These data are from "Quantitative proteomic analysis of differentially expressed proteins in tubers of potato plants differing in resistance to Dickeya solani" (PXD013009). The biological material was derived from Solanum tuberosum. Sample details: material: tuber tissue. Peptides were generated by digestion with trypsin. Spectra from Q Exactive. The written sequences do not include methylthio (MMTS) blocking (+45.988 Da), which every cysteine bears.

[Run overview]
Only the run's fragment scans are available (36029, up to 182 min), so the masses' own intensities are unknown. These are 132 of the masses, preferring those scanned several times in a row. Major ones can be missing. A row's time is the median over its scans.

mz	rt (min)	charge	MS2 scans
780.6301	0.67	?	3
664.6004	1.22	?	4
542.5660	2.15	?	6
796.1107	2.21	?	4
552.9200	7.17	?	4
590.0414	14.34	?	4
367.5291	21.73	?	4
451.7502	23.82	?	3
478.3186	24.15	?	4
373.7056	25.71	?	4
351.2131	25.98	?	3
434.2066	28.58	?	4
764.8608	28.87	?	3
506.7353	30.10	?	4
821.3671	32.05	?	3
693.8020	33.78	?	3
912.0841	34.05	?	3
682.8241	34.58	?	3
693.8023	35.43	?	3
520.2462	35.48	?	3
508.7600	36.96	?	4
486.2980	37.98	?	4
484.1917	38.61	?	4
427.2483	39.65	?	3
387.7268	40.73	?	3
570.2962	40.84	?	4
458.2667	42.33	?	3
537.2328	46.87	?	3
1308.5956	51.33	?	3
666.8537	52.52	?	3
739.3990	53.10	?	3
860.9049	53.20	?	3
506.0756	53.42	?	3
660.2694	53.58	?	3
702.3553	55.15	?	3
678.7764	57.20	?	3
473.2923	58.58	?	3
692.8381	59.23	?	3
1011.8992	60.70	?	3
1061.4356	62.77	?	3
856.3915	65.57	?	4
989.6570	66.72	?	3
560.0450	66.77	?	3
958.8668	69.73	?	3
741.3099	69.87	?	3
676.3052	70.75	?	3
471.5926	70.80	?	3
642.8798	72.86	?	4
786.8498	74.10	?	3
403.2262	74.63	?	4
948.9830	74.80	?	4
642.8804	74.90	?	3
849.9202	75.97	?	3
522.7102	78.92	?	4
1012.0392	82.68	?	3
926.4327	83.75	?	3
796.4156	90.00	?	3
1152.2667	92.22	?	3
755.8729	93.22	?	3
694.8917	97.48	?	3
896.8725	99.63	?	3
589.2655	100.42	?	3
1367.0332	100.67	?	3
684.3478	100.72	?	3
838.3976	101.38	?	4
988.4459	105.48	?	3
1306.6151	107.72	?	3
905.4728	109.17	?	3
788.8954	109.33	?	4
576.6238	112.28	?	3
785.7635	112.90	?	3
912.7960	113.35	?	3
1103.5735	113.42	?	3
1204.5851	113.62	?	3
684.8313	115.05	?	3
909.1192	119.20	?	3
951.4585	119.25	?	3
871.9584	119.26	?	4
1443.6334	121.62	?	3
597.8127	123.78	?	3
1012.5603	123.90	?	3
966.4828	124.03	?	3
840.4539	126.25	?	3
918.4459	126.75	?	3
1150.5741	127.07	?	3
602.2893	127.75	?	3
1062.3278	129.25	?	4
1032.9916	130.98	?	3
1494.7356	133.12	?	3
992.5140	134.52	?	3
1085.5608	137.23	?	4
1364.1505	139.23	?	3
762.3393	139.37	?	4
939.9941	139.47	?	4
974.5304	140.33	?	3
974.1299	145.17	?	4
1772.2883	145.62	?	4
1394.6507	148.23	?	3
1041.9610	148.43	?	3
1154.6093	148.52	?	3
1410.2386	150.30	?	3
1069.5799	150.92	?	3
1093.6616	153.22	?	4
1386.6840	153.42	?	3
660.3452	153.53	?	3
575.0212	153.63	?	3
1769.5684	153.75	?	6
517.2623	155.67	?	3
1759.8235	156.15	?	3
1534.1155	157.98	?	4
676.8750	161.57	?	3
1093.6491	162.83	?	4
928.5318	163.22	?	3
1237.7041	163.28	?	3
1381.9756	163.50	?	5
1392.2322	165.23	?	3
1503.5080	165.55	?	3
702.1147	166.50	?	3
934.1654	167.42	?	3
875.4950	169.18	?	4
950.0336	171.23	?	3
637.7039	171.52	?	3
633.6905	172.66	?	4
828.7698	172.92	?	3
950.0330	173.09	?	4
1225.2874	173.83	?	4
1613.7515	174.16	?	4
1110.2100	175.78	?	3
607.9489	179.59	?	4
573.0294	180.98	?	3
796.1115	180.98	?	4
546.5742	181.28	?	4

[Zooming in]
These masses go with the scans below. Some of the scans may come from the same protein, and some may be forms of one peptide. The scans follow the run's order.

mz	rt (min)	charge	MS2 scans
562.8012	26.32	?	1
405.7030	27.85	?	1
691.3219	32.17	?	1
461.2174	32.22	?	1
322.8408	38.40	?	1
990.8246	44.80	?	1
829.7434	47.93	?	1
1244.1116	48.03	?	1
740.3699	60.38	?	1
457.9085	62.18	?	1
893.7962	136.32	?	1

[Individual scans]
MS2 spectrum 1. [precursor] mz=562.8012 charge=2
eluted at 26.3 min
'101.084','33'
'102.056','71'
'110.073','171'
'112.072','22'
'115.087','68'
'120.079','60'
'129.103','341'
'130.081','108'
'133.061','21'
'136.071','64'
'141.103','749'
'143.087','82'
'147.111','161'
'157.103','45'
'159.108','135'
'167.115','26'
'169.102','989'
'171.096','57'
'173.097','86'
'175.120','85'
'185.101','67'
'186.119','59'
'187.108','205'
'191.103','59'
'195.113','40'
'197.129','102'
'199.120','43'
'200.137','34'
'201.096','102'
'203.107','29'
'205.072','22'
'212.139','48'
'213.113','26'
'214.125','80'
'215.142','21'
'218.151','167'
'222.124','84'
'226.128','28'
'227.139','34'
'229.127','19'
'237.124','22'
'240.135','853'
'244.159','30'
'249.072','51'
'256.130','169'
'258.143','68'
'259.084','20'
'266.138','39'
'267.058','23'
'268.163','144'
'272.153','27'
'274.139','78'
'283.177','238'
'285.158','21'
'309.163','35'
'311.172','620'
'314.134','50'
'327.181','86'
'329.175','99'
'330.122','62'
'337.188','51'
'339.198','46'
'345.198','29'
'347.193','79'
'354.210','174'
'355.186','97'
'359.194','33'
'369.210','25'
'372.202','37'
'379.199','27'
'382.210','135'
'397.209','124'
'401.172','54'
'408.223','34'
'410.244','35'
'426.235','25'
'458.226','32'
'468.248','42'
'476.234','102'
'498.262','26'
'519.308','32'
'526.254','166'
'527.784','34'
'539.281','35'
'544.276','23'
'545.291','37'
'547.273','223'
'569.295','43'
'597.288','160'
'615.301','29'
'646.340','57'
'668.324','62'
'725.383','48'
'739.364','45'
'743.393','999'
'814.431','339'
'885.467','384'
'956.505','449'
Possible identities:
  APAAAPVAEEAK - firm
Source protein: Uncharacterized protein (KY290_023828, A0ABQ7UP06)
Fragment ions: 743.393 = y7, 240.135 = b3, 141.103 = a2, 311.172 = b4, 956.505 = y10, 885.467 = y9, 129.103 = y1-H2O, 814.431 = y8, 283.177 = a4, 547.273 = y5, 218.151 = y2, 526.254 = internal PVAEE, 147.111 = y1, 597.288 = internal PVAEEA, 382.210 = b5, 397.209 = internal PVAE, 197.129 = internal PV, 476.234 = y4, 222.124 = b3-H2O, 347.193 = y3, 102.056 = Imm-E, 646.340 = y6, 212.139 = a3, 725.383 = y7-H2O, 372.202 = y7(2+), 408.223 = internal PAAAP, 458.226 = y4-H2O

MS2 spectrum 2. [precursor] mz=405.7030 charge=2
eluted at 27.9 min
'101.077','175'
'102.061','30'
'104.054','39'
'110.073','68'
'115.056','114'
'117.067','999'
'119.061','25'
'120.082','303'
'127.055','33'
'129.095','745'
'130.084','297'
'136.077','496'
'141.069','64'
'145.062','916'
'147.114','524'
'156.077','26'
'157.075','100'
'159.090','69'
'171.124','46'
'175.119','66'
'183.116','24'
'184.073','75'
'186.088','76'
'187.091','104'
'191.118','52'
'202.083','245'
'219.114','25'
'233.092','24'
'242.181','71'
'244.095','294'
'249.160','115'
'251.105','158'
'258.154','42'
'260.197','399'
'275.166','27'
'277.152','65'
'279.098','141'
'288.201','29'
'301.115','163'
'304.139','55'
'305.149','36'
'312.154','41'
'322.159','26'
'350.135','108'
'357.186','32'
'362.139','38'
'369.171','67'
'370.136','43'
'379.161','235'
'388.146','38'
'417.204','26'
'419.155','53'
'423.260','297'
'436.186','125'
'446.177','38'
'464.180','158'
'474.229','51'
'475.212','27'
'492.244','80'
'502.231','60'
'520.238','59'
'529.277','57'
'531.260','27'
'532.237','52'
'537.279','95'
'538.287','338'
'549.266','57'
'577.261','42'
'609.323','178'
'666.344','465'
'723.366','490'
Possible identities:
  SGGADYLK - firm
Source protein: Uncharacterized protein (KY290_023828, A0ABQ7UP06)
Fragment ions: 117.067 = a2, 145.062 = b2, 147.114 = y1, 136.077 = Imm-Y, 723.366 = y7, 666.344 = y6, 260.197 = y2, 538.287 = y4, 130.084 = y1-NH3, 423.260 = y3, 244.095 = internal GAD, 202.083 = b3, 609.323 = y5, 301.115 = internal GGAD, 251.105 = internal DY-CO, 279.098 = internal DY, 350.135 = internal ADY, 186.088 = internal GGA, 184.073 = b3-H2O, 370.136 = b5-H2O, 388.146 = b5

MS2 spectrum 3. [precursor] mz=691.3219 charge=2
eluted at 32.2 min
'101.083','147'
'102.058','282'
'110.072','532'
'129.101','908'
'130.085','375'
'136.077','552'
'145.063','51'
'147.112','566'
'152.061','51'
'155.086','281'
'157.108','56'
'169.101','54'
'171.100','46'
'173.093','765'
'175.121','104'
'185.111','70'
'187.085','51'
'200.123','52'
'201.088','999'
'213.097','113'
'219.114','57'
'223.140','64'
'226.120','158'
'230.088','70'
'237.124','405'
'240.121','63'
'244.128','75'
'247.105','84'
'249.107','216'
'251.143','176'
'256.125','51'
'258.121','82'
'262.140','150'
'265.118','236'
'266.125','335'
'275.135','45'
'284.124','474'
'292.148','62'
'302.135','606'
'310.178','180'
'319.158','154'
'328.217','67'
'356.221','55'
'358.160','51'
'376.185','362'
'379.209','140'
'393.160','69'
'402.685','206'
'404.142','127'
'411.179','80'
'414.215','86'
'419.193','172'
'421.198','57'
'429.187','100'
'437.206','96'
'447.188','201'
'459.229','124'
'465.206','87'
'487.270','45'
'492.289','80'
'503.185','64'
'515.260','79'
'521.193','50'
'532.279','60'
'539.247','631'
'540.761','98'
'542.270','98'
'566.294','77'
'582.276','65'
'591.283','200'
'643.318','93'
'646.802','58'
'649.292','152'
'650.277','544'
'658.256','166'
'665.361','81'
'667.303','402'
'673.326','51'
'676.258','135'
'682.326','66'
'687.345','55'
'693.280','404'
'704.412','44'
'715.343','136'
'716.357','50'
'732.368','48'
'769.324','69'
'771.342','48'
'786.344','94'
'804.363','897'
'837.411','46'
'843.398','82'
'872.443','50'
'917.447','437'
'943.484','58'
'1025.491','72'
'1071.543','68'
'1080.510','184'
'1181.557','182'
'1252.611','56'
Possible identities:
  AETYLHQYGGDK - firm
Source protein: Uncharacterized protein (KY290_023828, A0ABQ7UP06)
Fragment ions: 201.088 = b2, 129.101 = y1-H2O, 804.363 = y7, 173.093 = a2, 539.247 = y5, 302.135 = b3, 147.112 = y1, 136.077 = Imm-Y, 650.277 = y6-NH3, 110.072 = Imm-H, 284.124 = b3-H2O, 917.447 = y8, 237.124 = internal TY-CO, 667.303 = y6, 130.085 = y1-NH3, 376.185 = y4, 266.125 = internal HQ, 265.118 = internal TY, 402.685 = y7(2+), 447.188 = b4-H2O, 591.283 = y10(2+), 1080.510 = y9, 1181.557 = y10, 319.158 = y3, 649.292 = y6-H2O, 262.140 = y2, 379.209 = internal LHQ, 715.343 = b6, 459.229 = y8(2+), 429.187 = internal HQY, 542.270 = internal YLHQ, 540.761 = y9(2+), 786.344 = y7-H2O, 414.215 = internal YLH, 843.398 = b7, 515.260 = internal TYLH, 244.128 = y2-H2O, 582.276 = y10-H2O(2+), 646.802 = y11-H2O(2+), 687.345 = a6

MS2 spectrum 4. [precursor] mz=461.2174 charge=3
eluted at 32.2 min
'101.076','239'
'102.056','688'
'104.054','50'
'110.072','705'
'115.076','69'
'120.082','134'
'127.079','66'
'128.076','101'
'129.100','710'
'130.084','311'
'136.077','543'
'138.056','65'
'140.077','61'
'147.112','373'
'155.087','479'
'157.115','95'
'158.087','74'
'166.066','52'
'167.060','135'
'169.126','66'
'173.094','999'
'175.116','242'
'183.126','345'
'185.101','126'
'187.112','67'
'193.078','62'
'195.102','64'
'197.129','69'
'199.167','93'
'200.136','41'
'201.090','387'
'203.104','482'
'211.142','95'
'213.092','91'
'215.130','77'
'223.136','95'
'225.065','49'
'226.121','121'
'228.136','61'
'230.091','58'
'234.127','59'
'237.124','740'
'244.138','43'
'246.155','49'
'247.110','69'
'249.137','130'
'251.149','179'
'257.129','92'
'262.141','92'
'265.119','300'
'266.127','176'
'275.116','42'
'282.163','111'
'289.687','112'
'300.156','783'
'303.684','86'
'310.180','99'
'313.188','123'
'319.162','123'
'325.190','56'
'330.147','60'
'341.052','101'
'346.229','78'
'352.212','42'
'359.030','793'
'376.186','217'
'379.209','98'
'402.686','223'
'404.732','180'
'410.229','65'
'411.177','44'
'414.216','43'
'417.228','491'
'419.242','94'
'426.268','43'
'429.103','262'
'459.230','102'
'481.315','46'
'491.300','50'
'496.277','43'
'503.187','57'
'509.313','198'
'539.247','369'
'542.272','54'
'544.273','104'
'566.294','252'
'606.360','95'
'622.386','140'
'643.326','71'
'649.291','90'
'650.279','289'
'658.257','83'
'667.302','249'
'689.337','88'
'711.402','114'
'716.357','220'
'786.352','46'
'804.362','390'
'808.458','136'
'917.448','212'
Same neutral mass as scan 3, in a different charge state and at about the same time. Recurring here: scan 3's y3, y4, y5, y6, y7, y7(2+), y8 and y8(2+).
Possible identities:
  AETYLHQYGGDK - firm
Source protein: Uncharacterized protein (KY290_023828, A0ABQ7UP06)
Fragment ions: 173.094 = a2, 110.072 = Imm-H, 102.056 = Imm-E, 136.077 = Imm-Y, 804.362 = y7, 201.090 = b2, 147.112 = y1, 539.247 = y5, 130.084 = y1-NH3, 650.279 = y6-NH3, 667.302 = y6, 402.686 = y7(2+), 376.186 = y4, 917.448 = y8, 319.162 = y3, 459.230 = y8(2+), 379.209 = internal LHQ, 262.141 = y2, 649.291 = y6-H2O, 542.272 = internal YLHQ, 786.352 = y7-H2O, 414.216 = internal YLH

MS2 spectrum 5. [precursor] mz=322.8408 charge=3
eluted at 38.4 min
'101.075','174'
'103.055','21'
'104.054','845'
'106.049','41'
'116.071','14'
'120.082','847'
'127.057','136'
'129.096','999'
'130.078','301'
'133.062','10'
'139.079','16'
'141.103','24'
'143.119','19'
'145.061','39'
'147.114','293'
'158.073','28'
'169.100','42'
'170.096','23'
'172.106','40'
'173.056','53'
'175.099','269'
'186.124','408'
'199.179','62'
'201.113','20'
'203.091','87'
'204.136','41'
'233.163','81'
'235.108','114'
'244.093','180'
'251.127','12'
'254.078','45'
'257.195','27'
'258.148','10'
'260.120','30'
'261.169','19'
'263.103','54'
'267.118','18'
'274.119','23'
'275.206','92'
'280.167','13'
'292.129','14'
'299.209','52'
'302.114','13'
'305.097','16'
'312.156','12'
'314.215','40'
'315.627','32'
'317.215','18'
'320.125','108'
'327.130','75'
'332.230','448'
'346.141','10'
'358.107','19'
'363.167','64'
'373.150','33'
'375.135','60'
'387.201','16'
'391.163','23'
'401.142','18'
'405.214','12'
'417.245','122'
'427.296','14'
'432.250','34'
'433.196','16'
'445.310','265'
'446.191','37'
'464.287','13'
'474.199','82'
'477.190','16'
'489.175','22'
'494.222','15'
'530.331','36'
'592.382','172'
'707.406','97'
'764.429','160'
Possible identities:
  MAGDFLGKK - firm
Source protein: Uncharacterized protein (KY290_023828, A0ABQ7UP06)
Fragment ions: 120.082 = Imm-F, 104.054 = Imm-M, 332.230 = y3, 186.124 = internal GK, 147.114 = y1, 445.310 = y4, 244.093 = internal AGD, 592.382 = y5, 764.429 = y7, 235.108 = internal DF-CO, 320.125 = internal GDF, 707.406 = y6, 275.206 = y2, 375.135 = b4, 263.103 = internal DF, 173.056 = internal GD, 299.209 = internal LGK, 145.061 = internal GD-CO, 257.195 = y2-H2O, 391.163 = internal AGDF

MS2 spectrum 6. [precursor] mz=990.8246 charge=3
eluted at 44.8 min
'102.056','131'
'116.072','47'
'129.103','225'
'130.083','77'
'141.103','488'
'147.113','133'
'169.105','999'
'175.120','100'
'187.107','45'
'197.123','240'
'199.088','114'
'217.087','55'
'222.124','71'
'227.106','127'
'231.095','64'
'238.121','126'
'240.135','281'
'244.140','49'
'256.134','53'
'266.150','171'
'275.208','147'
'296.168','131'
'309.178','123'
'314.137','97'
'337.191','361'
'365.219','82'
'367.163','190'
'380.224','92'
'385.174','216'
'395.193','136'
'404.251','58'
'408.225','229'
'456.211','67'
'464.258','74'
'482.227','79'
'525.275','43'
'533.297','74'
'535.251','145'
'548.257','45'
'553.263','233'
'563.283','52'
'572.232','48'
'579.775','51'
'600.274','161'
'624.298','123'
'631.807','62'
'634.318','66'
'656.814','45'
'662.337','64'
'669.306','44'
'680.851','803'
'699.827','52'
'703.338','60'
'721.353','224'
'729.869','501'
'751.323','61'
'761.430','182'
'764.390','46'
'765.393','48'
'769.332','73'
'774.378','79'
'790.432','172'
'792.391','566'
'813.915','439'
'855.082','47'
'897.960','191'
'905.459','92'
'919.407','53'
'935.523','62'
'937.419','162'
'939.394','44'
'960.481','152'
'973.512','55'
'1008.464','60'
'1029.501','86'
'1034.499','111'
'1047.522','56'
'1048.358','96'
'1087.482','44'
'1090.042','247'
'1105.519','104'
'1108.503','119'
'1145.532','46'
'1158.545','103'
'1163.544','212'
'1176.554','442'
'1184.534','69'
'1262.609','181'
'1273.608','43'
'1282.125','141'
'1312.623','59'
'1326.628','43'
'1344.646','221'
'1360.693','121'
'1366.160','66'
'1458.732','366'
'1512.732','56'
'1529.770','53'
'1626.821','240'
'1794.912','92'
Possible identities:
  APAPAPESAPASEPAPAPVVEEDKEEEKK - firm
Source protein: Uncharacterized protein (KY290_023828, A0ABQ7UP06)
Fragment ions: 792.391 = b9, 729.869 = y12(2+), 141.103 = a2, 1176.554 = b13, 813.915 = y14(2+), 1458.732 = y12, 337.191 = b4, 240.135 = b3, 1090.042 = y20(2+), 1626.821 = y14, 553.263 = internal PAPESA, 408.225 = b5, 129.103 = y1-H2O, 721.353 = b8, 1344.646 = b15, 385.174 = internal APES, 1163.544 = y9, 897.960 = y16(2+), 1262.609 = y10, 790.432 = y6, 266.150 = internal PAP, 960.481 = b11, 275.208 = y2, 1282.125 = y24(2+), 395.193 = internal PAPE, 147.113 = y1, 102.056 = Imm-E, 1034.499 = y8, 1158.545 = b13-H2O, 314.137 = internal PES, 1794.912 = y16, 905.459 = y7, 1029.501 = b12-H2O, 365.219 = internal PAPV, 774.378 = b9-H2O, 482.227 = internal PAPES, 533.297 = y4, 222.124 = b3-H2O, 634.318 = b7, 1366.160 = y26(2+), 662.337 = y5, 631.807 = y10(2+), 703.338 = b8-H2O, 404.251 = y3, 1512.732 = b17, 1529.770 = y13, 563.283 = internal PAPAPE, 765.393 = y13(2+), 1145.532 = y9-H2O, 764.390 = a9, 669.306 = internal PVVEED, 1326.628 = b15-H2O, 1273.608 = b14

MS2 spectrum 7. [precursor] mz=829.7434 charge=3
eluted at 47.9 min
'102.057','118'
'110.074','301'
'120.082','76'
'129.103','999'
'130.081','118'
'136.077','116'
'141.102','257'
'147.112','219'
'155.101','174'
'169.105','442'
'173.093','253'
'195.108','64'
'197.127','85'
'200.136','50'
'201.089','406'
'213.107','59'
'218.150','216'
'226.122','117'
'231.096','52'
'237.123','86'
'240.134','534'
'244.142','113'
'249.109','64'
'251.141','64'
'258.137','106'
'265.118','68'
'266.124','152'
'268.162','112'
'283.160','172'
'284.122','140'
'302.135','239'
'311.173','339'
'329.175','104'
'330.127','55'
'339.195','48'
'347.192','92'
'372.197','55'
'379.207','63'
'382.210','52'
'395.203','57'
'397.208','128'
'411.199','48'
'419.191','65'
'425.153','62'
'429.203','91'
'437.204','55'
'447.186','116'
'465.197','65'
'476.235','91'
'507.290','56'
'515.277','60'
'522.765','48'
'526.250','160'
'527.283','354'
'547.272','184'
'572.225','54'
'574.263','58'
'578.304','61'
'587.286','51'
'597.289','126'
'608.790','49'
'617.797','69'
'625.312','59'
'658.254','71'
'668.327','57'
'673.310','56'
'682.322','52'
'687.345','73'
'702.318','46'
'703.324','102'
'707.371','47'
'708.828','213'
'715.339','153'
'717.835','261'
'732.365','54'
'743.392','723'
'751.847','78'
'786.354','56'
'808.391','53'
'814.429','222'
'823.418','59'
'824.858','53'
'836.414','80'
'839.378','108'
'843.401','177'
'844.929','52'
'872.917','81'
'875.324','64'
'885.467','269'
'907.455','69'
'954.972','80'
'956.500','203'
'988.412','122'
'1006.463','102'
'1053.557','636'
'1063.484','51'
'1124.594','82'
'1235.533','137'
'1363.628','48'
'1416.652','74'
Relative to scan 3, the neutral mass is about 1105.58 Da heavier. Recurring here: scan 3's b2, b3, b6, b7 and y1.
Possible identities:
  AETYLHQYGGDKAPAAAPVAEEAK - firm
Source protein: Uncharacterized protein (KY290_023828, A0ABQ7UP06)
Fragment ions: 129.103 = y1-H2O, 743.392 = y7, 1053.557 = y11, 240.134 = internal APA, 201.089 = b2, 527.283 = y11(2+), 311.173 = internal APAA, 110.074 = Imm-H, 885.467 = y9, 717.835 = b13(2+), 173.093 = a2, 302.135 = b3, 814.429 = y8, 147.112 = y1, 218.150 = y2, 708.828 = b13-H2O(2+), 956.500 = y10, 547.272 = y5, 843.401 = b7, 526.250 = internal PVAEE, 715.339 = b6, 266.124 = internal HQ, 284.122 = b3-H2O, 1235.533 = b11, 397.208 = internal PVAE, 597.289 = internal PVAEEA, 102.057 = Imm-E, 136.077 = Imm-Y, 447.186 = b4-H2O, 1006.463 = b8, 347.192 = y3, 476.235 = y4, 237.123 = internal TY-CO, 197.127 = internal PV, 1124.594 = y12, 872.917 = b17(2+), 1416.652 = b13-H2O, 687.345 = a6, 265.118 = internal TY, 465.197 = b4, 379.207 = internal LHQ, 507.290 = internal PAAAPV, 673.310 = b12-H2O(2+), 330.127 = internal AEE, 437.204 = a4, 372.197 = y7(2+), 682.322 = b12(2+), 231.096 = internal ET, 1063.484 = b9, 1363.628 = b12

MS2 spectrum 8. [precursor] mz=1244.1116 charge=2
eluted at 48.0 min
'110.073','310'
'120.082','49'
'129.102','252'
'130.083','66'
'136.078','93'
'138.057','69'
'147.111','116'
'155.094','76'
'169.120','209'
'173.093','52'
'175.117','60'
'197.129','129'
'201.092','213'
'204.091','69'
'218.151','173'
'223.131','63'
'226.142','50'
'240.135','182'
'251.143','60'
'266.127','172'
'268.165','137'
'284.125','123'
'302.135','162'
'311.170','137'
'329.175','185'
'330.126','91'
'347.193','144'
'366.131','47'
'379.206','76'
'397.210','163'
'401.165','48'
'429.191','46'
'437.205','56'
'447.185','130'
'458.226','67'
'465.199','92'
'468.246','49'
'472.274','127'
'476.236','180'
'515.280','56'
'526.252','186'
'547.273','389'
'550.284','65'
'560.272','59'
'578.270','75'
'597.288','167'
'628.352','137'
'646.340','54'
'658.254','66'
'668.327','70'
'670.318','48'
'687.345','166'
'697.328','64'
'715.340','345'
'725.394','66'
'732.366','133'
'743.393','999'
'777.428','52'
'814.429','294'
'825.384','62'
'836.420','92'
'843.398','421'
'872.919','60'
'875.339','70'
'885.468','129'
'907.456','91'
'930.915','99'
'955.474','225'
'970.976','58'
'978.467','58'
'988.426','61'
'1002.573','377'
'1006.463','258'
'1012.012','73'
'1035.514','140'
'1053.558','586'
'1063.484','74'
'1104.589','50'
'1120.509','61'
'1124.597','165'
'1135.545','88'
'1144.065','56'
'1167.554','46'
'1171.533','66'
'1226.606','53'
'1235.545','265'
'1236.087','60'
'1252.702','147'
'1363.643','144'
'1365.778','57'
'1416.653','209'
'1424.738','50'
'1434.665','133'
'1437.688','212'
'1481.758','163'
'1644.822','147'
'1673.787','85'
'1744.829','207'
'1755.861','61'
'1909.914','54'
Same neutral mass as scan 7, in a different charge state and at about the same time. The peaks in common include scan 7's y3, y4, y5, y7, y8, y9, y11 and y12.
Possible identities:
  AETYLHQYGGDKAPAAAPVAEEAK - firm
Source protein: Uncharacterized protein (KY290_023828, A0ABQ7UP06)
Fragment ions: 743.393 = y7, 1053.558 = y11, 843.398 = b7, 547.273 = y5, 715.340 = b6, 110.073 = Imm-H, 814.429 = y8, 1235.545 = b11, 1006.463 = b8, 129.102 = y1-H2O, 955.474 = y19(2+), 1416.653 = b13-H2O, 1744.829 = b17, 526.252 = internal PVAEE, 240.135 = internal APA, 476.236 = y4, 218.151 = y2, 266.127 = internal HQ, 597.288 = internal PVAEEA, 687.345 = a6, 1124.597 = y12, 1481.758 = y16, 397.210 = internal PVAE, 302.135 = b3, 1252.702 = y13, 1644.822 = y17, 347.193 = y3, 268.165 = internal APV, 311.170 = internal APAA, 1434.665 = b13, 447.185 = b4-H2O, 197.129 = internal PV, 885.468 = y9, 284.125 = b3-H2O, 147.111 = y1, 136.078 = Imm-Y, 465.199 = b4, 1135.545 = b22(2+), 1673.787 = b16, 379.206 = internal LHQ, 1063.484 = b9, 1012.012 = y20(2+), 458.226 = y4-H2O, 697.328 = b6-H2O, 825.384 = b7-H2O, 1120.509 = b10, 1755.861 = y18-NH3, 872.919 = b17(2+), 560.272 = b5-H2O, 970.976 = b19(2+), 978.467 = a8, 437.205 = a4, 1144.065 = y22(2+), 646.340 = y6, 173.093 = a2, 1424.738 = y15, 401.165 = internal AEEA, 429.191 = internal HQY

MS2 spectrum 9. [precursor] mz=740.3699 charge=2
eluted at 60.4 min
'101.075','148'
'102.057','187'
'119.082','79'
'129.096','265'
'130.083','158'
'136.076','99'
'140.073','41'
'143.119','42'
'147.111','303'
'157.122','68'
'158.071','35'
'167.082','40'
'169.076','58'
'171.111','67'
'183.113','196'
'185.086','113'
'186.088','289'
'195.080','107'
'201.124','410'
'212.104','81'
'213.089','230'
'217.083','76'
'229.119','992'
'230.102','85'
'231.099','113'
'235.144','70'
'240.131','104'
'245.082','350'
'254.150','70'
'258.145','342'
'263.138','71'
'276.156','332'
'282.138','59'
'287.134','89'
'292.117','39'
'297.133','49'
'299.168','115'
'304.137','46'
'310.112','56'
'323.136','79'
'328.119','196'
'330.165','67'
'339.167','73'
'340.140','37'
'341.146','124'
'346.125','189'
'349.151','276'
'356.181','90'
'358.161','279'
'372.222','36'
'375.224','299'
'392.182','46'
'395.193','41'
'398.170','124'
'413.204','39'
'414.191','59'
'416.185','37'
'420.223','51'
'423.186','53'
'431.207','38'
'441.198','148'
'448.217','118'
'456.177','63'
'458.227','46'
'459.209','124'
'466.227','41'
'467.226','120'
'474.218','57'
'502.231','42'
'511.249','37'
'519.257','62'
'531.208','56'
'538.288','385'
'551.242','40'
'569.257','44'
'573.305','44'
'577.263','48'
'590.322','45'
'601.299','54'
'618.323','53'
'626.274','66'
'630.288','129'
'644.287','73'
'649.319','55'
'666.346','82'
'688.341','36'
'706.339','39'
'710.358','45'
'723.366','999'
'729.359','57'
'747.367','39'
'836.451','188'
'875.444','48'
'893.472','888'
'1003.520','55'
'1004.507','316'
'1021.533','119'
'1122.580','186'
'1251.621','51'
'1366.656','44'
Possible identities:
  LDETQGIGQYVEK - firm
Source protein: Uncharacterized protein (KY290_023828, A0ABQ7UP06)
Fragment ions: 723.366 = y6, 229.119 = b2, 893.472 = y8, 201.124 = a2, 538.288 = y4, 258.145 = y2-H2O, 276.156 = y2, 1004.507 = y9-NH3, 147.111 = y1, 375.224 = y3, 186.088 = internal QG, 358.161 = b3, 349.151 = internal GQY, 213.089 = internal ET-H2O, 346.125 = internal DET, 836.451 = y7, 1122.580 = y10, 441.198 = b4-H2O, 459.209 = b4, 1021.533 = y9, 448.217 = internal GQYV, 231.099 = internal ET, 136.076 = Imm-Y, 287.134 = internal TQG, 666.346 = y5, 644.287 = b6, 263.138 = internal YV, 235.144 = internal YV-CO, 330.165 = a3, 171.111 = internal GI, 626.274 = b6-H2O, 1003.520 = y9-H2O, 649.319 = y5-NH3, 1251.621 = y11, 392.182 = internal YVE, 1366.656 = y12, 569.257 = b5-H2O, 143.119 = internal GI-CO, 706.339 = y6-NH3

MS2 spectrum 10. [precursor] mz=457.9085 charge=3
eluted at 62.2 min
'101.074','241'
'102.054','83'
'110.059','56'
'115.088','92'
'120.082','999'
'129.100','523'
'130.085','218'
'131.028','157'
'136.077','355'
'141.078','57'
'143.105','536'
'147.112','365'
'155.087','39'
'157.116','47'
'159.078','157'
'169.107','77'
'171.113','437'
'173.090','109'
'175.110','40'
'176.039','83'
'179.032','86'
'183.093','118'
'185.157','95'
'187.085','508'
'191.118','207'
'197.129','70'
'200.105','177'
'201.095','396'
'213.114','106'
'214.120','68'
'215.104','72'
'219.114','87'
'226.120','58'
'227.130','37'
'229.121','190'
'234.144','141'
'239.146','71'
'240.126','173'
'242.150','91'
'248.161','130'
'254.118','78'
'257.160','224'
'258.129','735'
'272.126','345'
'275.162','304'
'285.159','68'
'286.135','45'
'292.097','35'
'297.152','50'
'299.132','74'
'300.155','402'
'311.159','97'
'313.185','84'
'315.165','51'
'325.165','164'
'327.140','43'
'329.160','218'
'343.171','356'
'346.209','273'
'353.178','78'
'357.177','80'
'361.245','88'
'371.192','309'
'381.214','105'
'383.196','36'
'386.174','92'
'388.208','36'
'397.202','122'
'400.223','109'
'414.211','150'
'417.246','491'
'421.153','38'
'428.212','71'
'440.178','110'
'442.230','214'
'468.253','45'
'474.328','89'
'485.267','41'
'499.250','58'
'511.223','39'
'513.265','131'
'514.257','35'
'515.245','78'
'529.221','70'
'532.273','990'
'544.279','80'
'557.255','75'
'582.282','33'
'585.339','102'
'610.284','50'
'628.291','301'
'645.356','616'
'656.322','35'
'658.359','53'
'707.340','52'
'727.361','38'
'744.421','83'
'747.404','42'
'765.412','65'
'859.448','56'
Possible identities:
  VAEAAADVLDAAQK - firm
Source protein: Uncharacterized protein (KY290_023828, A0ABQ7UP06)
Fragment ions: 532.273 = y5, 258.129 = y5-NH3(2+), 645.356 = y6, 129.100 = y1-H2O, 417.246 = y4, 171.113 = b2, 300.155 = b3, 147.112 = y1, 272.126 = internal AEA, 371.192 = b4, 628.291 = b7, 346.209 = y3, 257.160 = y2-H2O, 130.085 = y1-NH3, 442.230 = b5, 513.265 = b6, 400.223 = y4-NH3, 102.054 = Imm-E, 744.421 = y7, 357.177 = internal AADV, 353.178 = b4-H2O, 515.245 = y5-NH3, 214.120 = internal AAA, 859.448 = y8, 610.284 = b7-H2O, 727.361 = b8, 514.257 = y5-H2O

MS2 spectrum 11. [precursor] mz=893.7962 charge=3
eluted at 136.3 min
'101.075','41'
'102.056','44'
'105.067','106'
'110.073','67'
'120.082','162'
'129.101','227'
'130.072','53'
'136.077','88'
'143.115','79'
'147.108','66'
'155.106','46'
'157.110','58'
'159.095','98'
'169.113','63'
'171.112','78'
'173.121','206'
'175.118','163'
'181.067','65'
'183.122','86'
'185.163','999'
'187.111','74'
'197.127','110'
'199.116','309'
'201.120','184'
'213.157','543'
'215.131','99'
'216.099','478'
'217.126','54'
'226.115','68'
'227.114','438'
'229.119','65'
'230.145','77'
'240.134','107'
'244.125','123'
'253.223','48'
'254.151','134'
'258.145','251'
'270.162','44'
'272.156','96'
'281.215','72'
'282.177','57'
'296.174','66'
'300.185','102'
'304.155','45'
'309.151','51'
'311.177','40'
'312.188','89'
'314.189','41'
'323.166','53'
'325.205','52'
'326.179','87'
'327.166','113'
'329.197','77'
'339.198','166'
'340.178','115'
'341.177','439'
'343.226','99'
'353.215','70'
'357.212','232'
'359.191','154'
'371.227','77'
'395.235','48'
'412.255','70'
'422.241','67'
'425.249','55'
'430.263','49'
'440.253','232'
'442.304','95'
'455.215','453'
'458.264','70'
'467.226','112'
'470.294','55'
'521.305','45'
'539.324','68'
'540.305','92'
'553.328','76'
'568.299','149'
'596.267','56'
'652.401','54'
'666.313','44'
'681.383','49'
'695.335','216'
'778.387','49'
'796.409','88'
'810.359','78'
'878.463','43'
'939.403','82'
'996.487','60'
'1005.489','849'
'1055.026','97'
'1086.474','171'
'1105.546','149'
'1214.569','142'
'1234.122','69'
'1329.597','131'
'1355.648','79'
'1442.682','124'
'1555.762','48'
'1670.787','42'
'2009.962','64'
Possible identities:
  VLSGITVPELDILDKFEDVEYER - firm
Source protein: Putative gamma-glutamylcyclotransferase (KY290_034258, A0ABQ7U6D0)
Fragment ions: 185.163 = a2, 1005.489 = y16(2+), 213.157 = b2, 455.215 = internal PELD, 258.145 = internal LSG, 357.212 = b4, 695.335 = y5, 1086.474 = y8, 339.198 = b4-H2O, 175.118 = y1, 120.082 = Imm-F, 359.191 = internal SGIT, 568.299 = internal PELDI, 1105.546 = y18(2+), 1214.569 = y9, 1329.597 = y10, 1442.682 = y11, 467.226 = y3, 240.134 = internal LSG-H2O, 1055.026 = y17(2+), 442.304 = a5, 136.077 = Imm-Y, 939.403 = y7, 810.359 = y6, 371.227 = internal LSGI, 553.328 = b6-H2O, 1234.122 = y21(2+), 2009.962 = y16, 996.487 = y16-H2O(2+), 157.110 = y1-H2O, 282.177 = b3-H2O, 596.267 = y4, 470.294 = b5, 652.401 = b7-H2O, 778.387 = y12(2+), 681.383 = internal PELDIL, 1555.762 = y12, 102.056 = Imm-E, 1670.787 = y13

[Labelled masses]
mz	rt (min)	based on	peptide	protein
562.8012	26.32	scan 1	APAAAPVAEEAK	Uncharacterized protein (A0ABQ7UP06)
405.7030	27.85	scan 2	SGGADYLK	Uncharacterized protein (A0ABQ7UP06)
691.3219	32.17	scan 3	AETYLHQYGGDK	Uncharacterized protein (A0ABQ7UP06)
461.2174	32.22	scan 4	AETYLHQYGGDK	Uncharacterized protein (A0ABQ7UP06)
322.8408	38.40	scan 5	MAGDFLGKK	Uncharacterized protein (A0ABQ7UP06)
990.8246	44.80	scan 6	APAPAPESAPASEPAPAPVVEEDKEEEKK	Uncharacterized protein (A0ABQ7UP06)
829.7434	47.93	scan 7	AETYLHQYGGDKAPAAAPVAEEAK	Uncharacterized protein (A0ABQ7UP06)
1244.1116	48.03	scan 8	AETYLHQYGGDKAPAAAPVAEEAK	Uncharacterized protein (A0ABQ7UP06)
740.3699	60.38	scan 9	LDETQGIGQYVEK	Uncharacterized protein (A0ABQ7UP06)
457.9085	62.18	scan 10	VAEAAADVLDAAQK	Uncharacterized protein (A0ABQ7UP06)
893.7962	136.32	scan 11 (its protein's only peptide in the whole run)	VLSGITVPELDILDKFEDVEYER	Putative gamma-glutamylcyclotransferase (A0ABQ7U6D0) (rests on one peptide)

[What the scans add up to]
- Scans 1, 2, 3, 4, 5, 6, 7, 8, 9 and 10: 8 peptides of Uncharacterized protein (KY290_023828, A0ABQ7UP06). These scans cover residues 57-70 and 74-156 of its 156 residues.